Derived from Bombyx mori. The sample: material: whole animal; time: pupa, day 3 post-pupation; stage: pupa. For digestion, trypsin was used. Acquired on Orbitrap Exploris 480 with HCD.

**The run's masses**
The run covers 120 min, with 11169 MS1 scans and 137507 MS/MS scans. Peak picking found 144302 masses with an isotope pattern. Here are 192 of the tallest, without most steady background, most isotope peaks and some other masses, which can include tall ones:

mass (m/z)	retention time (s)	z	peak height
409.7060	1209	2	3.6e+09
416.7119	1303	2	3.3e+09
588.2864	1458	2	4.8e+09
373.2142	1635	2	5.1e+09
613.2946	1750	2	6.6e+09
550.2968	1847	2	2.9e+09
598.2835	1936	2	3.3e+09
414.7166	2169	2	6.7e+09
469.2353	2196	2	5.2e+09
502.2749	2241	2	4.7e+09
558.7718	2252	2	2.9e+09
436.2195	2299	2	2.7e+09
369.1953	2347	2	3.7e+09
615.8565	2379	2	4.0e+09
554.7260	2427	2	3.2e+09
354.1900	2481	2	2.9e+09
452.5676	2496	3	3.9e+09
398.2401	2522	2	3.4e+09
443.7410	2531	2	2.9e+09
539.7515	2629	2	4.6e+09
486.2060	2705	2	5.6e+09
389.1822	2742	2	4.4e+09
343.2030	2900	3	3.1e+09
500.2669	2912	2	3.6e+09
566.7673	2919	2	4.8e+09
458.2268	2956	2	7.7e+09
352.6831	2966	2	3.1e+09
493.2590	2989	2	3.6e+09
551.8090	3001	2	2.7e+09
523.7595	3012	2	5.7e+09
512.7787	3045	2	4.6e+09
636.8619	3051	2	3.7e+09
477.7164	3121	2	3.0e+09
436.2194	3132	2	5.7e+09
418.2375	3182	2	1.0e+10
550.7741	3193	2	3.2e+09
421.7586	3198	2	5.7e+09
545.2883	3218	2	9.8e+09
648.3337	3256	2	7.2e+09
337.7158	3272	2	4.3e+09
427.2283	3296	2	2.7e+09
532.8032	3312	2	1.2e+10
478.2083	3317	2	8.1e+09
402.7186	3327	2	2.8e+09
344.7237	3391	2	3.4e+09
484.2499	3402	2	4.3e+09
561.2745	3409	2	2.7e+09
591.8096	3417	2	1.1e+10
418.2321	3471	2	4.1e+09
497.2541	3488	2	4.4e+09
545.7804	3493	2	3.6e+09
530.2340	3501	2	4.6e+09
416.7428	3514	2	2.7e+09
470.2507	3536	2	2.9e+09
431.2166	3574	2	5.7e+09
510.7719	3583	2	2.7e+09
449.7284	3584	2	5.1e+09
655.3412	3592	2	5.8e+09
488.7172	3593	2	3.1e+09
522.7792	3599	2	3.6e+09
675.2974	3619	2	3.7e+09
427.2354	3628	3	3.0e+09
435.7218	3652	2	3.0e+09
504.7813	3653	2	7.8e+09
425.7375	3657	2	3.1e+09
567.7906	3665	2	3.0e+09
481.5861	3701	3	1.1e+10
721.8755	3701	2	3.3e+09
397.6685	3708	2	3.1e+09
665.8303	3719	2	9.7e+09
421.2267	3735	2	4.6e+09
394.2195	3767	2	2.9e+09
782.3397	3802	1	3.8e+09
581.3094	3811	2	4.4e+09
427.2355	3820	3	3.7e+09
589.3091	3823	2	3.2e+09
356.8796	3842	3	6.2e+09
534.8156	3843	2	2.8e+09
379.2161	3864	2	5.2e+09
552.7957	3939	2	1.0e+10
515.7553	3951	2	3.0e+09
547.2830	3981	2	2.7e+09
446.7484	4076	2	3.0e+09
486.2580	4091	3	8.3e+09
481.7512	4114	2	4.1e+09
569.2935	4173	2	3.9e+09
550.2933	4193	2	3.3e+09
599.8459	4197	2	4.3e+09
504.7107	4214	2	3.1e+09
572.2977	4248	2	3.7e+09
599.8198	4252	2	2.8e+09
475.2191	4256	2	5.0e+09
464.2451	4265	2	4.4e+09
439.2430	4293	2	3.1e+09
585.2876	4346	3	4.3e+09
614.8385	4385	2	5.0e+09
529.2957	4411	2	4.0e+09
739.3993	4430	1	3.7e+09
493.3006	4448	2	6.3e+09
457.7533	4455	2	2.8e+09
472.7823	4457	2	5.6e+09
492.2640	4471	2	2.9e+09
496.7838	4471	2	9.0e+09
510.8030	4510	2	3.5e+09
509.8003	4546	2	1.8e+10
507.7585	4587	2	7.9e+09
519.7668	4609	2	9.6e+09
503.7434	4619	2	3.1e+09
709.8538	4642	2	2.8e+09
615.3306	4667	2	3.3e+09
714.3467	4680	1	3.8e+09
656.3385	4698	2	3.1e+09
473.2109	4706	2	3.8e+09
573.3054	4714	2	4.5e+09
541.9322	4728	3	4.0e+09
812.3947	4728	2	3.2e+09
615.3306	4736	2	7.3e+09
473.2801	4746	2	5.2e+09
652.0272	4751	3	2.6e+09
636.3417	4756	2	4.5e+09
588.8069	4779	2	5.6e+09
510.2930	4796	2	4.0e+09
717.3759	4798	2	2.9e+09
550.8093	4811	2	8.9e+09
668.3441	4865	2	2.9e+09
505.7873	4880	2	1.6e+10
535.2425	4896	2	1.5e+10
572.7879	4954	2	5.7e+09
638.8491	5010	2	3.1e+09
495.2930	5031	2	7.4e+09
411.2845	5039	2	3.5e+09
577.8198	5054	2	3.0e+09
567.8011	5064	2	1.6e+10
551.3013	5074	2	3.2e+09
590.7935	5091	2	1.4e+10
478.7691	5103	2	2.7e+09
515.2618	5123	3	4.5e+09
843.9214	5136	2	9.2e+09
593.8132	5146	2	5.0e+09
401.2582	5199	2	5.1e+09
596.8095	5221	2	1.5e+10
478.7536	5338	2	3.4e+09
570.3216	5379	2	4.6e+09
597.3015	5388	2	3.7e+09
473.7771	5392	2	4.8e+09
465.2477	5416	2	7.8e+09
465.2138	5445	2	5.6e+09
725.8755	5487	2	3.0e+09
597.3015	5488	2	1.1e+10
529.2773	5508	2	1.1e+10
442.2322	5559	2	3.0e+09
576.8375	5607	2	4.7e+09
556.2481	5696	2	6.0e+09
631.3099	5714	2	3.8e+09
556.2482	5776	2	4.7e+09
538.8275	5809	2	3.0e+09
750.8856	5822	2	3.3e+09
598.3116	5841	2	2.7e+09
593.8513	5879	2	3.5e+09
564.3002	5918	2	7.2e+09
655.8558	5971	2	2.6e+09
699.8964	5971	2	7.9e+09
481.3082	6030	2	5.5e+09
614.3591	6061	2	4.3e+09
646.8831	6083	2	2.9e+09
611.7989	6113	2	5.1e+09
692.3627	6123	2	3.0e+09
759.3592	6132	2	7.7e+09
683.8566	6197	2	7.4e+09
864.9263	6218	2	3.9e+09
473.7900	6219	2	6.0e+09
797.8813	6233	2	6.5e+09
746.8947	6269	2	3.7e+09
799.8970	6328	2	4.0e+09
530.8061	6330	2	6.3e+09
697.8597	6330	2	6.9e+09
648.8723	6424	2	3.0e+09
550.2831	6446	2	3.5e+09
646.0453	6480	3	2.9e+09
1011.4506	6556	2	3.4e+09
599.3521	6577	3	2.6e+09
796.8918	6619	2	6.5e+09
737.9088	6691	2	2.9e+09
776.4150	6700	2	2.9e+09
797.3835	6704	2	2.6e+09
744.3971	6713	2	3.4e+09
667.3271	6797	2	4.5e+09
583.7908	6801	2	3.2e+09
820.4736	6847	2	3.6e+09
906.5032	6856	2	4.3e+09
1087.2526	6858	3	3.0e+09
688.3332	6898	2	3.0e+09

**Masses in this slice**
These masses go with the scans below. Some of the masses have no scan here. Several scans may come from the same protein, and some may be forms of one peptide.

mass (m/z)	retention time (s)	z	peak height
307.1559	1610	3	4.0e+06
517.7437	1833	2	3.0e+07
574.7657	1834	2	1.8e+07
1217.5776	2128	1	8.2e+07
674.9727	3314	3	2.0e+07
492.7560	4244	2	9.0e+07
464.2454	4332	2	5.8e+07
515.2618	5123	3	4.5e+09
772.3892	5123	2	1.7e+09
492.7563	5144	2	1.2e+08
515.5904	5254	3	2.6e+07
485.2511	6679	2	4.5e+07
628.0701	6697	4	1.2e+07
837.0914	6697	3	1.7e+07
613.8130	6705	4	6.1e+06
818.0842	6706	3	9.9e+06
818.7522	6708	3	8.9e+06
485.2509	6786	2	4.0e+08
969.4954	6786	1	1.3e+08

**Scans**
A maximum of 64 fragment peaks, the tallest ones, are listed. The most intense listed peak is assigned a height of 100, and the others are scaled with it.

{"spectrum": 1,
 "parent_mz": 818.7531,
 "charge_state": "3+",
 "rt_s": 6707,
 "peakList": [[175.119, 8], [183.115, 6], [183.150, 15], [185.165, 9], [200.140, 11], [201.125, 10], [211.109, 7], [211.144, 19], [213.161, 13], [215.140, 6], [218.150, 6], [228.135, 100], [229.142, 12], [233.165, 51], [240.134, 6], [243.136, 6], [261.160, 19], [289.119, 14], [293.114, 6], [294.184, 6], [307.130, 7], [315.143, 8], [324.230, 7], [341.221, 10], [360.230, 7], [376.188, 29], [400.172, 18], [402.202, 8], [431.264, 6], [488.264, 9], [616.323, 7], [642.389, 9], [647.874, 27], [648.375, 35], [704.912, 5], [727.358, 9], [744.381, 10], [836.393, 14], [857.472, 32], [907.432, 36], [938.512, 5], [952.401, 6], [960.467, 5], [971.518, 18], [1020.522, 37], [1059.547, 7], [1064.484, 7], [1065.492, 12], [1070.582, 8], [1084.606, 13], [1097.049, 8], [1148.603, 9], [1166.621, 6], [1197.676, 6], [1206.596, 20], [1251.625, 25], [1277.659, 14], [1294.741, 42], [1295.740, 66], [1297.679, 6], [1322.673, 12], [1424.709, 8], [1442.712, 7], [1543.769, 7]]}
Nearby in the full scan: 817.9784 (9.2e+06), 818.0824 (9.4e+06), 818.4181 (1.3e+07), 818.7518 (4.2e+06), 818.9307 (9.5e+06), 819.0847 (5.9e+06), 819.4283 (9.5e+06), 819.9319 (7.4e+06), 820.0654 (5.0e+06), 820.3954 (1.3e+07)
Ion assignments: 294.184 is y2 +FK | 488.264 is y4 +GH | 616.323 is y5 +Q | 744.381 is y6 +Q | 857.472 is y7 +L | 1020.522 is y8 +Y | 1148.603 is y9 +Q | 1442.712 is y11 +FF | 1543.769 is y12 +T | 261.160 is b2 +FL | 376.188 is b3 +D | 727.358 is y6-NH3 | 233.165 is a2
Ranked matches:
  FLDIYEKTFFQYLQQGHFK picked at isotope +2 (near certain, 99%)
Protein: Arylphorin (100862800, G9I6Y1)

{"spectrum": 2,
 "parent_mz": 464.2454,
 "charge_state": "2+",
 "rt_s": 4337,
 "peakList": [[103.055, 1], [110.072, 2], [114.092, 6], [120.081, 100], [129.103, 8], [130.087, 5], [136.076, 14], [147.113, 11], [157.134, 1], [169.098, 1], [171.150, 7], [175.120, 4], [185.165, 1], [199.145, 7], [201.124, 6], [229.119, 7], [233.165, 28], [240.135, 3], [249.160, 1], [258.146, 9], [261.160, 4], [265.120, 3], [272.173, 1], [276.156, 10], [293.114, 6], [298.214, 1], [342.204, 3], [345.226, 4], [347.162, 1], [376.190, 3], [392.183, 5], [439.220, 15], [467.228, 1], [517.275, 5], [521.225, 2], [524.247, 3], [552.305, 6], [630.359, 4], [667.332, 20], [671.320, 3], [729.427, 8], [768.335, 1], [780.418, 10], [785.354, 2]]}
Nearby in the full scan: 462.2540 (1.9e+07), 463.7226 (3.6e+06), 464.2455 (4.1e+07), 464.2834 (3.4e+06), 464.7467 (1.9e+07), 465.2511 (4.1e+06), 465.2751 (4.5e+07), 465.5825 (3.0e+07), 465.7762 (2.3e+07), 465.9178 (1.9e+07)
Ion assignments: 147.113 is y1 +K | 276.156 is y2 +E | 439.220 is y3 +Y | 552.305 is y4 +I | 667.332 is y5 +D | 780.418 is y6 +L | 261.160 is b2 +FL | 376.190 is b3 +D | 129.103 is y1-H2O | 130.087 is y1-NH3 | 258.146 is y2-H2O | 233.165 is a2 | 201.124 is LD-CO internal | 229.119 is LD internal | 265.120 is YE-CO internal | 293.114 is YE internal | 342.204 is LDI internal | 392.183 is DIY internal | 521.225 is DIYE internal | 120.081 is immonium F | 136.076 is immonium Y
Ranked matches:
  FLDIYEK (near certain, 99%)
Protein: Arylphorin (100862800, G9I6Y1)
Likely also present: VVVLGDIGR, charge 2, m/z 464.29; its peaks: 175.120 is y1 | 199.145 is b2 | 298.214 is b3 | 345.226 is y3 | 517.275 is y5 | 630.359 is y6 | 729.427 is y7

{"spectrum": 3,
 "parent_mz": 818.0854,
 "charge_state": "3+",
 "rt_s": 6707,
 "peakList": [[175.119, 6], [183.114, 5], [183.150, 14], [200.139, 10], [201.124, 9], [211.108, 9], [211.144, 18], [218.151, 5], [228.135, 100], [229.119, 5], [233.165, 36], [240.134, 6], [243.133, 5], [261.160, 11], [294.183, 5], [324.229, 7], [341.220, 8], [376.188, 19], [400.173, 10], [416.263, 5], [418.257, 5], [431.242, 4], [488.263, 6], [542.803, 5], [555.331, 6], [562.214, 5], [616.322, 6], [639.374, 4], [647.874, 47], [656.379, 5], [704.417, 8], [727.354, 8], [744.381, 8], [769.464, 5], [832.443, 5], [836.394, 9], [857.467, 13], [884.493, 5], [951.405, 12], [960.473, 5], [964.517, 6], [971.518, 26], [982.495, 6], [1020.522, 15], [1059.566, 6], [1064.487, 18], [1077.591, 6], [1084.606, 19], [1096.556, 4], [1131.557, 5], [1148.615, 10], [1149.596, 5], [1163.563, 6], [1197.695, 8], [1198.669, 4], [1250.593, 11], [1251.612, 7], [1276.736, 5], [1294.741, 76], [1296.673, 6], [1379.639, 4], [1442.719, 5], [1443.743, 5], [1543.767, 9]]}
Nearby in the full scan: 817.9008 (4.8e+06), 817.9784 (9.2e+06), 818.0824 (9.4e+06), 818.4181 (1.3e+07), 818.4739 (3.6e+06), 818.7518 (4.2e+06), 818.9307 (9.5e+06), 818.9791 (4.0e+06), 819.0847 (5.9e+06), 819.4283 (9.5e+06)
Ion assignments: 294.183 is y2 +FK | 431.242 is y3 +H | 488.263 is y4 +G | 616.322 is y5 +Q | 744.381 is y6 +Q | 857.467 is y7 +L | 1020.522 is y8 +Y | 1442.719 is y11 +FFQ | 1543.767 is y12 +T | 982.495 is y15^2 +YEK | 1096.556 is y17^2 +DI | 261.160 is b2 +FL | 376.188 is b3 +D | 727.354 is y6-NH3 | 1131.557 is y9-NH3 | 233.165 is a2
Ranked matches:
  FLDIYEKTFFQYLQQGHFK (near certain, 99%)
Protein: Arylphorin (100862800, G9I6Y1)
Likely also present: INIPLLSDLTHSIAK, charge 2, m/z 817.98; its peaks: 218.151 is y2 | 228.135 is b2 | 341.220 is b3 | 555.331 is y5 | 656.379 is y6 | 769.464 is y7 | 971.518 is y9 | 1084.606 is y10 | 1197.695 is y11 | 1294.741 is y12

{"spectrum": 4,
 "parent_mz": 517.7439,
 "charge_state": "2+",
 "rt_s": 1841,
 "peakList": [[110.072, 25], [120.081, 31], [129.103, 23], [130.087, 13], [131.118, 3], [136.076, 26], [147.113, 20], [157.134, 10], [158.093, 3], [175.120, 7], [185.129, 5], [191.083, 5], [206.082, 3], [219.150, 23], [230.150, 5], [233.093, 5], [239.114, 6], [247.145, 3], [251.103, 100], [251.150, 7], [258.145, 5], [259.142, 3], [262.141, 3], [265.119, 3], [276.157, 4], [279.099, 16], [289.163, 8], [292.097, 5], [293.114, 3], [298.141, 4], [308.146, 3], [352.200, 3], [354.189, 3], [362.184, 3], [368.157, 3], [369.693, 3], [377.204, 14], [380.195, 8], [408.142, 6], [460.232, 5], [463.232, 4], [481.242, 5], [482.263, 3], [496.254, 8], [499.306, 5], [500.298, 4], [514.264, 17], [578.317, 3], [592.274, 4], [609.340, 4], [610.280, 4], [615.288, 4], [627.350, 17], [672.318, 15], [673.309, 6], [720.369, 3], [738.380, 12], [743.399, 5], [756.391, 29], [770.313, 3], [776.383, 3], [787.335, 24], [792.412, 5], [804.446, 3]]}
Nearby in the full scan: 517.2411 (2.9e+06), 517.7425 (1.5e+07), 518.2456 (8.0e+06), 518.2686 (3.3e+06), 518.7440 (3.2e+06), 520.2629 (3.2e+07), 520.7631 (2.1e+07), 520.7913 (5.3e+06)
Ion assignments: 147.113 is y1 +K | 276.157 is y2 +E | 377.204 is y3 +T | 514.264 is y4 +H | 627.350 is y5 +L | 756.391 is y6 +E | 460.232 is y7^2 +Y | 279.099 is b2 +DY | 408.142 is b3 +E | 129.103 is y1-H2O | 130.087 is y1-NH3 | 258.145 is y2-H2O | 496.254 is y4-H2O | 609.340 is y5-H2O | 738.380 is y6-H2O | 369.693 is y6-H2O^2 | 251.103 is a2 | 239.114 is HT internal | 251.150 is LH internal | 265.119 is YE-CO internal | 293.114 is YE internal | 352.200 is LHT internal | 362.184 is ELH-H2O internal | 368.157 is HTE internal | 380.195 is ELH internal | 481.242 is ELHT internal | 110.072 is immonium H | 136.076 is immonium Y
Ranked matches:
  DYELHTEK (near certain, 99%)
Protein: Arylphorin (100862800, G9I6Y1)

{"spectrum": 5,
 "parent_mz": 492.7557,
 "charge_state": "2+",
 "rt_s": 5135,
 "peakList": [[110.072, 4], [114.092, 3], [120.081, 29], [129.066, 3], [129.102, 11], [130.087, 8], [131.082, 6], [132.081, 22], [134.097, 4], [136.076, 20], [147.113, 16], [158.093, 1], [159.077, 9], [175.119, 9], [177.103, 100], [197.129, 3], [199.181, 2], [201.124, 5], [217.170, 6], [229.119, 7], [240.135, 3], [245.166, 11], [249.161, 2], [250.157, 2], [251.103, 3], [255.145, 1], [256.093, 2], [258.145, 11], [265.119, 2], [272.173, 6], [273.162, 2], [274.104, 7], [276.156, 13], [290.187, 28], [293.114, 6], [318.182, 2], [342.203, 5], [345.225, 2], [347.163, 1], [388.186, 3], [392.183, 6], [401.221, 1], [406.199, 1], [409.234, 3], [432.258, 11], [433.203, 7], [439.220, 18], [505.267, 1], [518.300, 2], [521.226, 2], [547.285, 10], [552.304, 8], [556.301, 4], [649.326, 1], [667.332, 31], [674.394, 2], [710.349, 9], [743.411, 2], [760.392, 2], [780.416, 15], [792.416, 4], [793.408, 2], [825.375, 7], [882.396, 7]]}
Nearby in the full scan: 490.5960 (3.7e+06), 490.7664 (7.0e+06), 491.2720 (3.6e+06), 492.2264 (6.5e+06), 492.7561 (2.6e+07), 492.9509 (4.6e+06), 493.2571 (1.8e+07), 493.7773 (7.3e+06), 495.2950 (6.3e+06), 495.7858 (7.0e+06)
Relative to scan 2, this peptide measures about 57.02 Da heavier. Shared peaks include that scan's y1, y2, y3, y4, y5 and y6. Shifted by that mass: scan 2's b2 to 318.182.
Ion assignments: 147.113 is y1 +K | 276.156 is y2 +E | 439.220 is y3 +Y | 552.304 is y4 +I | 667.332 is y5 +D | 780.416 is y6 +L | 318.182 is b2 +[+57.0215]-FL | 129.102 is y1-H2O | 130.087 is y1-NH3 | 258.145 is y2-H2O | 649.326 is y5-H2O | 177.103 is a1 | 290.187 is a2 | 201.124 is LD-CO internal | 229.119 is LD internal | 265.119 is YE-CO internal | 293.114 is YE internal | 342.203 is LDI internal | 388.186 is IYE-H2O internal | 392.183 is DIY internal | 406.199 is IYE internal | 505.267 is LDIY internal | 521.226 is DIYE internal | 120.081 is immonium F | 136.076 is immonium Y
Ranked matches:
  [+57.0215]-FLDIYEK (very likely, 85%)
  another sequence or form (long shot, 15%)
Protein: Arylphorin (100862800, G9I6Y1)

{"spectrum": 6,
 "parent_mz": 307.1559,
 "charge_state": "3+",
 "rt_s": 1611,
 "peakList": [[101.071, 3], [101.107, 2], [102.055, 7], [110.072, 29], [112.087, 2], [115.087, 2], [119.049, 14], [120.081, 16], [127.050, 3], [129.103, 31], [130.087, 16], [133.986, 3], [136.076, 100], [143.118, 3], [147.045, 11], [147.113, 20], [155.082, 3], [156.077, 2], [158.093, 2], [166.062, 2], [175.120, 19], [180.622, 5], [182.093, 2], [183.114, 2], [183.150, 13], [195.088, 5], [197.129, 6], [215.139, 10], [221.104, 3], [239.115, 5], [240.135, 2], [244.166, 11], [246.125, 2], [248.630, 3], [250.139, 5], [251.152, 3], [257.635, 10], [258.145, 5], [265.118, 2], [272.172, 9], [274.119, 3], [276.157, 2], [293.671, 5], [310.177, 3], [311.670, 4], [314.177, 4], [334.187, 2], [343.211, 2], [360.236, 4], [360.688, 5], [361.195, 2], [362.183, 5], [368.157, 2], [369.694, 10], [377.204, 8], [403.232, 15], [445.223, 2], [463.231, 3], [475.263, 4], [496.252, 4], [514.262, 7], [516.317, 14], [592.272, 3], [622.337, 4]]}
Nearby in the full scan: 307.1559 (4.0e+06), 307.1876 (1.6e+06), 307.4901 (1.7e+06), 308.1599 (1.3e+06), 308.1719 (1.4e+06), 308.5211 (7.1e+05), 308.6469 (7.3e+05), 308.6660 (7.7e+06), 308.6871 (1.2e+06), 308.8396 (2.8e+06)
Compared with scan 4, this peptide measures about 115.03 Da lighter. Recurring here: scan 4's y1, y2, y3 and y4.
Ion assignments: 147.113 is y1 +K | 276.157 is y2 +E | 377.204 is y3 +T | 514.262 is y4 +H | 257.635 is y4^2 | 314.177 is y5^2 +L | 129.103 is y1-H2O | 130.087 is y1-NH3 | 258.145 is y2-H2O | 496.252 is y4-H2O | 248.630 is y4-H2O^2 | 369.694 is y6-H2O^2 | 265.118 is a2 | 221.104 is HT-H2O internal | 239.115 is HT internal | 251.152 is LH internal | 368.157 is HTE internal | 101.107 is immonium K | 102.055 is immonium E | 110.072 is immonium H | 136.076 is immonium Y
Ranked matches:
  YELHTEK (near certain, 99%)
Protein: Arylphorin (100862800, G9I6Y1)

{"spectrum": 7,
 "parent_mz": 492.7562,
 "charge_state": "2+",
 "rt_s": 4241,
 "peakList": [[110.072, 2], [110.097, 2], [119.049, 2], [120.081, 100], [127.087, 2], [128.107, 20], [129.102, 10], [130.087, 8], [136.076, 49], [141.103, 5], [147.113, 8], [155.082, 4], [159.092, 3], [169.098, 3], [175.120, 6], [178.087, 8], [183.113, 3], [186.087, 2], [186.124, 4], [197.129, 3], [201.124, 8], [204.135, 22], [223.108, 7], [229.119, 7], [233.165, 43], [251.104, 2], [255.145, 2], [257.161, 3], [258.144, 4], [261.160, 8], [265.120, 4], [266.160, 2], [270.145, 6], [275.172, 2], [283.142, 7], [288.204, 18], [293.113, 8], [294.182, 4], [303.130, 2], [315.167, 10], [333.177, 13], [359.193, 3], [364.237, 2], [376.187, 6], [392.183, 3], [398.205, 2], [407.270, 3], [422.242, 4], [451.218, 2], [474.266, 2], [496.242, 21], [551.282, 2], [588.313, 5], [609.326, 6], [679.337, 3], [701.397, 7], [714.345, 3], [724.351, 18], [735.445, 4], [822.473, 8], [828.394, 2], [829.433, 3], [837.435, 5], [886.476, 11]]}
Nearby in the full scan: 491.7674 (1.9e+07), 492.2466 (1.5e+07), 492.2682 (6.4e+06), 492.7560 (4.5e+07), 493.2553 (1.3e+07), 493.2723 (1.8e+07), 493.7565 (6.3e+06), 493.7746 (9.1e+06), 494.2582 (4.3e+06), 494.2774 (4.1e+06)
Against scan 2, this peptide measures about 57.02 Da heavier. Recurring here: scan 2's b2, b3 and y1. Shifted by that mass: that scan's y2 to 333.177, y3 to 496.242, y4 to 609.326, y5 to 724.351, y6 to 837.435.
Ion assignments: 147.113 is y1 +K | 333.177 is y2 +E[+57.0215] | 496.242 is y3 +Y | 609.326 is y4 +I | 724.351 is y5 +D | 837.435 is y6 +L | 261.160 is b2 +FL | 376.187 is b3 +D | 129.102 is y1-H2O | 130.087 is y1-NH3 | 315.167 is y2-H2O | 233.165 is a2 | 201.124 is LD-CO internal | 229.119 is LD internal | 392.183 is DIY internal | 120.081 is immonium F | 136.076 is immonium Y
Ranked matches:
  FLDIYE[+57.0215]K (likely, 65%)
  FLDIYEK[+57.0215] (long shot, 10%)
  another sequence or form (long shot, 25%)
Too few site-determining ions to place the modification firmly.
Protein: Arylphorin (100862800, G9I6Y1), if the peptide is right

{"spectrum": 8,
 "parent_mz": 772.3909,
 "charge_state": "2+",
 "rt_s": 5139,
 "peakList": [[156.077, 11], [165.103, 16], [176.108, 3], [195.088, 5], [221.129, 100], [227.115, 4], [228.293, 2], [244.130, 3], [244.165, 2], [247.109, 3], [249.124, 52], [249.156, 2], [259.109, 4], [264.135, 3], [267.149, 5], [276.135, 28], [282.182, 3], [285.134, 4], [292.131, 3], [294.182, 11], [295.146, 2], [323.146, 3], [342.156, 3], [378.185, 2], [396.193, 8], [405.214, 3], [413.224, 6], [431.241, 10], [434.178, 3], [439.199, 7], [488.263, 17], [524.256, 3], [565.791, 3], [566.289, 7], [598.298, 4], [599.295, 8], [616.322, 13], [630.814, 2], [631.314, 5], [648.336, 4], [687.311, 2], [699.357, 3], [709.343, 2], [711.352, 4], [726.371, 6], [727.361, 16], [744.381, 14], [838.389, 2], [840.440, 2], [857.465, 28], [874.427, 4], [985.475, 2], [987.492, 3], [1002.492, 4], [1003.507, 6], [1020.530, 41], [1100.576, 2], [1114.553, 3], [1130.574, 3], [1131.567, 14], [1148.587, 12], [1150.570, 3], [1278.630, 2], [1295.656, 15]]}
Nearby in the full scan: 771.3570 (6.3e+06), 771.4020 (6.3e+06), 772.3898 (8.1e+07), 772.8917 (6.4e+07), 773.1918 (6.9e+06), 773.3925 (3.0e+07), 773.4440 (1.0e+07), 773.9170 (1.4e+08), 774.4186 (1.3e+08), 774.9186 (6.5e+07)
Relative to scan 3, the neutral mass is about 908.47 Da lighter. The peaks in common include scan 3's y2, y3, y4, y5, y6, y7 and y8.
Ion assignments: 294.182 is y2 +FK | 431.241 is y3 +H | 488.263 is y4 +G | 616.322 is y5 +Q | 744.381 is y6 +Q | 857.465 is y7 +L | 1020.530 is y8 +Y | 1148.587 is y9 +Q | 1295.656 is y10 +F | 648.336 is y10^2 | 249.124 is b2 +TF | 396.193 is b3 +F | 524.256 is b4 +Q | 687.311 is b5 +Y | 599.295 is y5-NH3 | 727.361 is y6-NH3 | 840.440 is y7-NH3 | 1003.507 is y8-NH3 | 1131.567 is y9-NH3 | 566.289 is y9-NH3^2 | 1278.630 is y10-NH3 | 378.185 is b3-H2O | 221.129 is a2 | 195.088 is GH internal | 264.135 is QY-CO internal | 267.149 is FF-CO internal | 276.135 is FQ internal | 285.134 is HF internal | 292.131 is QY internal | 295.146 is FF internal | 323.146 is QGH internal | 342.156 is GHF internal | 405.214 is QYL internal | 439.199 is FQY internal
Ranked matches:
  TFFQYLQQGHFK (near certain, 99%)
Protein: Arylphorin (100862800, G9I6Y1)

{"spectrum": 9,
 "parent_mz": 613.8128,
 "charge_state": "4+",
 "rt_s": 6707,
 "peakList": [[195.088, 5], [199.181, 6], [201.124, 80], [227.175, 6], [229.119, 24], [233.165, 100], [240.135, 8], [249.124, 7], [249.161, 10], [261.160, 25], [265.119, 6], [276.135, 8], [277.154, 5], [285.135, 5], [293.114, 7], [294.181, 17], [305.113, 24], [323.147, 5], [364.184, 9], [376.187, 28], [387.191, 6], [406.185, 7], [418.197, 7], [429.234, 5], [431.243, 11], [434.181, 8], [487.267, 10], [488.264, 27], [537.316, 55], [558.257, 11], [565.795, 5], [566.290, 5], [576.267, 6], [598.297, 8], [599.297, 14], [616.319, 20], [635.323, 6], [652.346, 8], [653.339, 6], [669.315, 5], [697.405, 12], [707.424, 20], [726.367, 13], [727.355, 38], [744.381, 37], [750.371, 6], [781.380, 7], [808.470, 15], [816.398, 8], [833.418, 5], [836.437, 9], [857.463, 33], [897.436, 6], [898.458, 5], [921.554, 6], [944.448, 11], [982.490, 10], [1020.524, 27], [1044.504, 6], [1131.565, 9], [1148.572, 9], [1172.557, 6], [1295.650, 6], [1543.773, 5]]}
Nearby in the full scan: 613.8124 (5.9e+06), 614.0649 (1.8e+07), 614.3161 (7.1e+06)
The same neutral mass as scan 3, at another charge and at about the same time. Recurring here: scan 3's y3, y4, y5, y6, y7, y8, y12 and y15^2.
Ion assignments: 294.181 is y2 +FK | 431.243 is y3 +H | 488.264 is y4 +G | 616.319 is y5 +Q | 744.381 is y6 +Q | 857.463 is y7 +L | 429.234 is y7^2 | 1020.524 is y8 +Y | 1148.572 is y9 +Q | 1295.650 is y10 +F | 1543.773 is y12 +TF | 836.437 is y13^2 +K | 982.490 is y15^2 +YE | 261.160 is b2 +FL | 376.187 is b3 +D | 652.346 is b5 +IY | 781.380 is b6 +E | 277.154 is y2-NH3 | 599.297 is y5-NH3 | 727.355 is y6-NH3 | 364.184 is y6-NH3^2 | 1131.565 is y9-NH3 | 566.290 is y9-NH3^2 | 233.165 is a2 | 195.088 is GH internal | 201.124 is LD-CO internal | 229.119 is LD internal | 249.124 is TF internal | 265.119 is YE-CO internal | 276.135 is FQ internal | 285.135 is HF internal | 293.114 is YE internal | 323.147 is QGH internal
Ranked matches:
  FLDIYEKTFFQYLQQGHFK (near certain, 99%)
Protein: Arylphorin (100862800, G9I6Y1)

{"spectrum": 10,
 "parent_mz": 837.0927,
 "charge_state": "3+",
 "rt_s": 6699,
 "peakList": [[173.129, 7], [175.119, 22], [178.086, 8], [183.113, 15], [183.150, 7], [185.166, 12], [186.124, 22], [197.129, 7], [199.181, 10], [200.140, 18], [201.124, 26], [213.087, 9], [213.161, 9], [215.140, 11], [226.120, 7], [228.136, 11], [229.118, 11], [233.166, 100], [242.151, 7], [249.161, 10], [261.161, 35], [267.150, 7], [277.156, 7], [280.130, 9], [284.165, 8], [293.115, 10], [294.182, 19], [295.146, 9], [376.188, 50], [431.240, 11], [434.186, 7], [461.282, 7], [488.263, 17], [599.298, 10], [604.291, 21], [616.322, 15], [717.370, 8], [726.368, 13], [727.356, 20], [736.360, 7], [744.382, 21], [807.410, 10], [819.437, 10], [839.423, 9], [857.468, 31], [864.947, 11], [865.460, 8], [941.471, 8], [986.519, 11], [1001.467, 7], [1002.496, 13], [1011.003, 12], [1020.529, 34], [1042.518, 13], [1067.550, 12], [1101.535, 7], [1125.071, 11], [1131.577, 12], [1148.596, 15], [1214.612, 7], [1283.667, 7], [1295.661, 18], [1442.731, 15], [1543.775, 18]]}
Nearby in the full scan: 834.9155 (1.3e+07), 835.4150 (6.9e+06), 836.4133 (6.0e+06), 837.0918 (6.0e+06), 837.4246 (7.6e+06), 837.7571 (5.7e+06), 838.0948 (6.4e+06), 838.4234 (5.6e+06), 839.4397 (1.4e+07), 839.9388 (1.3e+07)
Against scan 3, this peptide measures about 57.02 Da heavier. Shared peaks include that scan's y3, y4, y5, y6, y7, y8, y11 and y12. Moved by the same mass, divided by the ion's charge: scan 3's y15^2 to 1011.003, y17^2 to 1125.071.
Ion assignments: 294.182 is y2 +FK | 431.240 is y3 +H | 488.263 is y4 +G | 616.322 is y5 +Q | 744.382 is y6 +Q | 857.468 is y7 +L | 1020.529 is y8 +Y | 1148.596 is y9 +Q | 1295.661 is y10 +F | 1442.731 is y11 +F | 1543.775 is y12 +T | 864.947 is y13^2 +K[+57.0215] | 1011.003 is y15^2 +YE | 1125.071 is y17^2 +DI | 261.161 is b2 +FL | 376.188 is b3 +D | 1067.550 is b8 | 1214.612 is b9 +F | 277.156 is y2-NH3 | 599.298 is y5-NH3 | 727.356 is y6-NH3 | 1002.496 is b15-H2O^2 | 233.166 is a2 | 201.124 is LD-CO internal | 229.118 is LD internal | 242.151 is LQ internal | 267.150 is FF-CO internal | 293.115 is YE internal | 295.146 is FF internal
Ranked matches:
  FLDIYEK[+57.0215]TFFQYLQQGHFK (very likely, 90%)
Protein: Arylphorin (100862800, G9I6Y1)

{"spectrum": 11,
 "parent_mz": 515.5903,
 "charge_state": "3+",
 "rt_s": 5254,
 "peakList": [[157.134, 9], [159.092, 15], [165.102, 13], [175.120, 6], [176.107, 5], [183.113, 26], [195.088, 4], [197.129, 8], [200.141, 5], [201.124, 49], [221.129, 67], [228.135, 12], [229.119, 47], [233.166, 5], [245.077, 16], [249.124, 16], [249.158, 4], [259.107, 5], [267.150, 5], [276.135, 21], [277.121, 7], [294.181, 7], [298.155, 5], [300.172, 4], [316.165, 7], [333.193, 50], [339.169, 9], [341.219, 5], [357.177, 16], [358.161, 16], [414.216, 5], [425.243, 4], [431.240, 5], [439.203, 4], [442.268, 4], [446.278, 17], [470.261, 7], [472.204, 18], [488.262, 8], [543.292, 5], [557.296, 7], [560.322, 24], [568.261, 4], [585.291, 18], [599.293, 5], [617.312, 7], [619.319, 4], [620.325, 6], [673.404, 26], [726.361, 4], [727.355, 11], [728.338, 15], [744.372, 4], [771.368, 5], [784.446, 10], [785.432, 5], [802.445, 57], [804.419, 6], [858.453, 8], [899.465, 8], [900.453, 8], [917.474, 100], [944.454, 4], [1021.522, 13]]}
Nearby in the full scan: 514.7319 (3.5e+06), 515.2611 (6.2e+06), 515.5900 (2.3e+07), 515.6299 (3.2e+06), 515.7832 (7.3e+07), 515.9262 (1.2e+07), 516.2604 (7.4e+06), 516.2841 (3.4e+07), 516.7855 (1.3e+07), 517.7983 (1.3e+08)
Relative to scan 8, this peptide measures about 0.98 Da heavier. Shared peaks include scan 8's b2, y2, y3 and y4. Moved by the same mass: scan 8's y5 to 617.312, y7 to 858.453, y8 to 1021.522.
Ion assignments: 294.181 is y2 +FK | 431.240 is y3 +H | 488.262 is y4 +G | 617.312 is y5 +Q[+0.9840] | 858.453 is y7 +LQ | 1021.522 is y8 +Y | 249.124 is b2 +TF | 414.216 is y3-NH3 | 728.338 is y6-NH3 | 221.129 is a2
Ranked matches:
  TFFQYLQQ[+0.9840]GHFK (very likely, 95%)
Protein: Arylphorin (100862800, G9I6Y1)

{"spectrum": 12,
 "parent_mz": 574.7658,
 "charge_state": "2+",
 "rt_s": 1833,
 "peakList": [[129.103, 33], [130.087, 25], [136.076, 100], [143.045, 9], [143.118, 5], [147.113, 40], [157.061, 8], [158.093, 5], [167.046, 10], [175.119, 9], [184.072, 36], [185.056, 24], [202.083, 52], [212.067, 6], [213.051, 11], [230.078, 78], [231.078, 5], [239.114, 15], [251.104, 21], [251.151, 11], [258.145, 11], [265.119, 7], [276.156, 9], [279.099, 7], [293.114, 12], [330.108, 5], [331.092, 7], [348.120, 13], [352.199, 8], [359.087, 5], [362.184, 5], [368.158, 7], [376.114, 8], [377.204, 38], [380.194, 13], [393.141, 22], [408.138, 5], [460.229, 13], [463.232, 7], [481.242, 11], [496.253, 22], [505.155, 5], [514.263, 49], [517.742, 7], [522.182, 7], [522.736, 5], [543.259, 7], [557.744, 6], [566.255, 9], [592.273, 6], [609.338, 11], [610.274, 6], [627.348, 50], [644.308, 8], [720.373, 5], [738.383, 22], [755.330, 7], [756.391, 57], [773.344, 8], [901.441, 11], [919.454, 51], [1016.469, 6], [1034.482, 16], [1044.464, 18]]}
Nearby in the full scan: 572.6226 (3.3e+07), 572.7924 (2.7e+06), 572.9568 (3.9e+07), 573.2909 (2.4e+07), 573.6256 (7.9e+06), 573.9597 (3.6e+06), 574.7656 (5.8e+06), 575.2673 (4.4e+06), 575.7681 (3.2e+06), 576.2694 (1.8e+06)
Compared with scan 4, this peptide measures about 114.04 Da heavier. The two peak together, so the shorter may have broken off the longer in the ion source. Shared peaks include scan 4's y1, y2, y3, y4, y5, y6 and y7^2. Moved by the same mass: that scan's b2 to 393.141 (b3 here), b3 to 522.182 (b4 here).
Ion assignments: 147.113 is y1 +K | 276.156 is y2 +E | 377.204 is y3 +T | 514.263 is y4 +H | 627.348 is y5 +L | 756.391 is y6 +E | 919.454 is y7 +Y | 460.229 is y7^2 | 1034.482 is y8 +D | 517.742 is y8^2 | 230.078 is b2 +ND | 393.141 is b3 +Y | 522.182 is b4 +E | 129.103 is y1-H2O | 130.087 is y1-NH3 | 258.145 is y2-H2O | 496.253 is y4-H2O | 609.338 is y5-H2O | 738.383 is y6-H2O | 901.441 is y7-H2O | 1016.469 is y8-H2O | 212.067 is b2-H2O | 213.051 is b2-NH3 | 376.114 is b3-NH3 | 505.155 is b4-NH3 | 202.083 is a2 | 566.255 is prec-NH3^2 | 239.114 is HT internal | 251.104 is DY-CO internal | 251.151 is LH internal | 265.119 is YE-CO internal | 279.099 is DY internal | 293.114 is YE internal | 352.199 is LHT internal | 362.184 is ELH-H2O internal | 368.158 is HTE internal | 380.194 is ELH internal | 408.138 is DYE internal | 481.242 is ELHT internal | 543.259 is YELH internal | 136.076 is immonium Y
Ranked matches:
  NDYELHTEK (near certain, 99%)
Protein: Arylphorin (100862800, G9I6Y1)

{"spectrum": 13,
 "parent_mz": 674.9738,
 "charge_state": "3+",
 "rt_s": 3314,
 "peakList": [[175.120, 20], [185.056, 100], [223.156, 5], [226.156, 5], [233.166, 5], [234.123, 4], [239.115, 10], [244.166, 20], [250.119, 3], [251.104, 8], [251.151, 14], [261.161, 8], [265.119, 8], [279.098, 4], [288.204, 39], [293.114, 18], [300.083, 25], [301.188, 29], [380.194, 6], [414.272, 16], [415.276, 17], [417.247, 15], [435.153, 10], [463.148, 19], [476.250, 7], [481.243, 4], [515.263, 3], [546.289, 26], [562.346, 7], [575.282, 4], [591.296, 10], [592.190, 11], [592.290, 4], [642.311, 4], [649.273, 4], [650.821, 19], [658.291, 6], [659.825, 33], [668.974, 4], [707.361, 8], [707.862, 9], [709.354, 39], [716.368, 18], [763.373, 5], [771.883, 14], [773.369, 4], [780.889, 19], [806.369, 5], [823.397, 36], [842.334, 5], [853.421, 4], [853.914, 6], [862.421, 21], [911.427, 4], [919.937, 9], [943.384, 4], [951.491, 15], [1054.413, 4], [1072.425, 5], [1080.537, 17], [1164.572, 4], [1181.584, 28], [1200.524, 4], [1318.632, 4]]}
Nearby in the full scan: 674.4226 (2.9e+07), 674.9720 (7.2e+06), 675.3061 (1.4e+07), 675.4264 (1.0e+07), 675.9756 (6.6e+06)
Ion assignments: 175.120 is y1 +R | 288.204 is y2 +I | 417.247 is y3 +E | 546.289 is y4 +E | 709.354 is y5 +Y | 823.397 is y6 +N | 951.491 is y7 +K | 476.250 is y7^2 | 1080.537 is y8 +E | 1181.584 is y9 +T | 591.296 is y9^2 | 1318.632 is y10 +H | 659.825 is y10^2 | 716.368 is y11^2 +L | 780.889 is y12^2 +E | 862.421 is y13^2 +Y | 575.282 is y13^3 | 919.937 is y14^2 +D | 185.056 is b2 +SN[-17.0265] | 300.083 is b3 +D | 463.148 is b4 +Y | 592.190 is b5 +E | 842.334 is b7 +LH | 943.384 is b8 +T | 1072.425 is b9 +E | 1200.524 is b10 +K | 806.369 is y6-NH3 | 650.821 is y10-H2O^2 | 707.361 is y11-H2O^2 | 771.883 is y12-H2O^2 | 853.421 is y13-H2O^2 | 853.914 is y13-NH3^2 | 911.427 is y14-NH3^2 | 1054.413 is b9-H2O | 649.273 is b11-NH3^2 | 435.153 is a4 | 668.974 is prec-H2O^3 | 223.156 is LH-CO internal | 239.115 is HT internal | 251.104 is DY-CO internal | 251.151 is LH internal | 265.119 is YE-CO internal | 279.098 is DY internal | 293.114 is YE internal | 380.194 is ELH internal | 481.243 is ELHT internal | 707.862 is y11-H2O^2 M+1
Ranked matches:
  SN[-17.0265]DYELHTEKNYEEIR (likely, 75%)
  another sequence or form (long shot, 25%)
Protein: Arylphorin (100862800, G9I6Y1), if the peptide is right

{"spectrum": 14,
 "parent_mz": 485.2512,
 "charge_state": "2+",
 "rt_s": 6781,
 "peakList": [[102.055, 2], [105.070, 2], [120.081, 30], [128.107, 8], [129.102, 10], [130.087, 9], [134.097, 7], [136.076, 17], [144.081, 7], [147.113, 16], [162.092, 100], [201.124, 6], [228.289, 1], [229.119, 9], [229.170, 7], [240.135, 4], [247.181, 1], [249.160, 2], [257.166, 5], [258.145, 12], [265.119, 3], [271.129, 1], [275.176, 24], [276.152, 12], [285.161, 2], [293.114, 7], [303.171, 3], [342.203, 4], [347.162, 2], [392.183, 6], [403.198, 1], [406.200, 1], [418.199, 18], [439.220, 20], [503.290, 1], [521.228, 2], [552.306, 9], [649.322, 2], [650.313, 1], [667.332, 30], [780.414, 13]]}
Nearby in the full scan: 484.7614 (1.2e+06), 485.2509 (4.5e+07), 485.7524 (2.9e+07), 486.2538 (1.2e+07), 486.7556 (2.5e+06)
Against scan 5, this peptide measures about 15.01 Da lighter. The peaks in common include that scan's y1, y3, y4, y5 and y6. Moved by the same mass: that scan's b2 to 303.171.
Ion assignments: 147.113 is y1 +K | 439.220 is y3 +YE | 552.306 is y4 +I | 667.332 is y5 +D | 780.414 is y6 +L | 303.171 is b2 +[+42.0106]-FL | 418.199 is b3 +D | 129.102 is y1-H2O | 130.087 is y1-NH3 | 258.145 is y2-H2O | 649.322 is y5-H2O | 285.161 is b2-H2O | 162.092 is a1 | 275.176 is a2 | 201.124 is LD-CO internal | 229.119 is LD internal | 265.119 is YE-CO internal | 293.114 is YE internal | 342.203 is LDI internal | 392.183 is DIY internal | 406.200 is IYE internal | 521.228 is DIYE internal | 102.055 is immonium E | 120.081 is immonium F | 136.076 is immonium Y
Ranked matches:
  [+42.0106]-FLDIYEK (very likely, 85%)
  another sequence or form (long shot, 15%)
Protein: Arylphorin (100862800, G9I6Y1)

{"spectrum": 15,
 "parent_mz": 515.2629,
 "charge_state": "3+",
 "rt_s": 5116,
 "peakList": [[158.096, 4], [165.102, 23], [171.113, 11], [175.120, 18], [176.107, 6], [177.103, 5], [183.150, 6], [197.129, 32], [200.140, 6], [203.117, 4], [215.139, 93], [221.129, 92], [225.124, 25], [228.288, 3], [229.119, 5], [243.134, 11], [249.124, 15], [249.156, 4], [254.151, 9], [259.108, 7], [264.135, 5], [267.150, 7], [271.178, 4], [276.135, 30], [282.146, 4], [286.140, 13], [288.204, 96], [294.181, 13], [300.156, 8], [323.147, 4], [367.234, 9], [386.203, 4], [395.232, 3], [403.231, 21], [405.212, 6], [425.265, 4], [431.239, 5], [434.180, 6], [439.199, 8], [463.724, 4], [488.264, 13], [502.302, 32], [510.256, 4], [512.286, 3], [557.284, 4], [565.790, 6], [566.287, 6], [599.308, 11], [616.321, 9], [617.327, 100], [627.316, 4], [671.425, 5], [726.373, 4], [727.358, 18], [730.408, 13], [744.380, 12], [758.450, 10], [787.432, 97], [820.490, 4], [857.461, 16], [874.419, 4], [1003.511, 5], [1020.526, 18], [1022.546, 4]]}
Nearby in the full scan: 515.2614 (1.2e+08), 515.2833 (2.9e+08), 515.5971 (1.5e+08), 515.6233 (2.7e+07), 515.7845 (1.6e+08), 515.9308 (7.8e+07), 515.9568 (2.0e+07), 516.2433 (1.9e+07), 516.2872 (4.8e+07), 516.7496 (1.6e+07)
The same neutral mass as scan 8, at another charge and at about the same time. Recurring here: scan 8's b2, y2, y3, y4, y5, y6, y7 and y8.
Ion assignments: 294.181 is y2 +FK | 431.239 is y3 +H | 488.264 is y4 +G | 616.321 is y5 +Q | 744.380 is y6 +Q | 857.461 is y7 +L | 1020.526 is y8 +Y | 249.124 is b2 +TF | 727.358 is y6-NH3 | 1003.511 is y8-NH3 | 566.287 is y9-NH3^2 | 221.129 is a2 | 323.147 is QGH internal | 405.212 is QYL internal | 439.199 is FQY internal
Ranked matches:
  TFFQYLQQGHFK (near certain, 99%)
Protein: Arylphorin (100862800, G9I6Y1)
Likely also present: ELGLDVDLR, charge 2, m/z 515.28; its peaks: 175.120 is y1 | 243.134 is b2 | 288.204 is y2 | 300.156 is b3 | 403.231 is y3 | 502.302 is y4 | 617.327 is y5 | 730.408 is y6 | 787.432 is y7

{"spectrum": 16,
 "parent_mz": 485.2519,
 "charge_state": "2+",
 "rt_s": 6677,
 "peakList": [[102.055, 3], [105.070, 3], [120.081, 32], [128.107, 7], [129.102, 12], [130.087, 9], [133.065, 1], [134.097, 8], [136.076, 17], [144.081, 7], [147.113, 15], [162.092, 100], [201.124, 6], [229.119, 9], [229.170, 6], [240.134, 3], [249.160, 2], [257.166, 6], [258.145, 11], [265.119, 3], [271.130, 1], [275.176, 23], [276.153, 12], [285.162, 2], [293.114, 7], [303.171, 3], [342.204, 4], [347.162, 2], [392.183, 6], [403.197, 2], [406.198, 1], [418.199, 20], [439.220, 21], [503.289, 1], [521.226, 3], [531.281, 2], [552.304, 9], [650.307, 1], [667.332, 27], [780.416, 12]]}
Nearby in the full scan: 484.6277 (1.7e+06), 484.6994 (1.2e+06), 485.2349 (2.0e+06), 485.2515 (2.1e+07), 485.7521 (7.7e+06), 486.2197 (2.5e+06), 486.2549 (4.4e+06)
The same precursor as scan 14, but 2 min earlier. The peaks in common include that scan's b2, b3, y1, y3, y4, y5 and y6.
Ion assignments: 147.113 is y1 +K | 276.153 is y2 +E | 439.220 is y3 +Y | 552.304 is y4 +I | 667.332 is y5 +D | 780.416 is y6 +L | 303.171 is b2 +[+42.0106]-FL | 418.199 is b3 +D | 531.281 is b4 +I | 129.102 is y1-H2O | 130.087 is y1-NH3 | 258.145 is y2-H2O | 650.307 is y5-NH3 | 285.162 is b2-H2O | 162.092 is a1 | 275.176 is a2 | 503.289 is a4 | 201.124 is LD-CO internal | 229.119 is LD internal | 265.119 is YE-CO internal | 293.114 is YE internal | 342.204 is LDI internal | 392.183 is DIY internal | 406.198 is IYE internal | 521.226 is DIYE internal | 102.055 is immonium E | 120.081 is immonium F | 136.076 is immonium Y
Ranked matches:
  [+42.0106]-FLDIYEK (very likely, 90%)
Protein: Arylphorin (100862800, G9I6Y1)

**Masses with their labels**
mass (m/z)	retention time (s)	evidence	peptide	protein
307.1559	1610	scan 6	YELHTEK	Arylphorin (G9I6Y1)
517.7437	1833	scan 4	DYELHTEK	Arylphorin (G9I6Y1)
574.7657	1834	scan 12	NDYELHTEK	Arylphorin (G9I6Y1)
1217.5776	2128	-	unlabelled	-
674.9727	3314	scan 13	SN[-17.0265]DYELHTEKNYEEIR (uncertain)	Arylphorin (G9I6Y1), if the peptide is right
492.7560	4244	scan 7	FLDIYE[+57.0215]K (uncertain)	Arylphorin (G9I6Y1), if the peptide is right
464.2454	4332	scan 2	FLDIYEK	Arylphorin (G9I6Y1)
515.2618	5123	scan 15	TFFQYLQQGHFK	Arylphorin (G9I6Y1)
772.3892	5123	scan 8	TFFQYLQQGHFK	Arylphorin (G9I6Y1)
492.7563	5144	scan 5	[+57.0215]-FLDIYEK	Arylphorin (G9I6Y1)
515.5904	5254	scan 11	TFFQYLQQ[+0.9840]GHFK	Arylphorin (G9I6Y1)
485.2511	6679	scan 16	[+42.0106]-FLDIYEK	Arylphorin (G9I6Y1)
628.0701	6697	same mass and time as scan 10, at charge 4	FLDIYEK[+57.0215]TFFQYLQQGHFK	Arylphorin (G9I6Y1)
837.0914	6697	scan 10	FLDIYEK[+57.0215]TFFQYLQQGHFK	Arylphorin (G9I6Y1)
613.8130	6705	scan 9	FLDIYEKTFFQYLQQGHFK	Arylphorin (G9I6Y1)
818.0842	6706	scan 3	FLDIYEKTFFQYLQQGHFK	Arylphorin (G9I6Y1)
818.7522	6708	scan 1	FLDIYEKTFFQYLQQGHFK picked at isotope +2	Arylphorin (G9I6Y1)
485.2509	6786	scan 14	[+42.0106]-FLDIYEK	Arylphorin (G9I6Y1)
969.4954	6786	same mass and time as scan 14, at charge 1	[+42.0106]-FLDIYEK	Arylphorin (G9I6Y1)

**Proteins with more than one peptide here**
- Scans 1, 2, 3, 4, 5, 6, 8, 9, 10, 11, 12, 14, 15 and 16: 6 peptides of Arylphorin (100862800, G9I6Y1). These scans cover residues 314-322 and 329-347 of its 696 residues. Scans 7 and 13 may belong here too.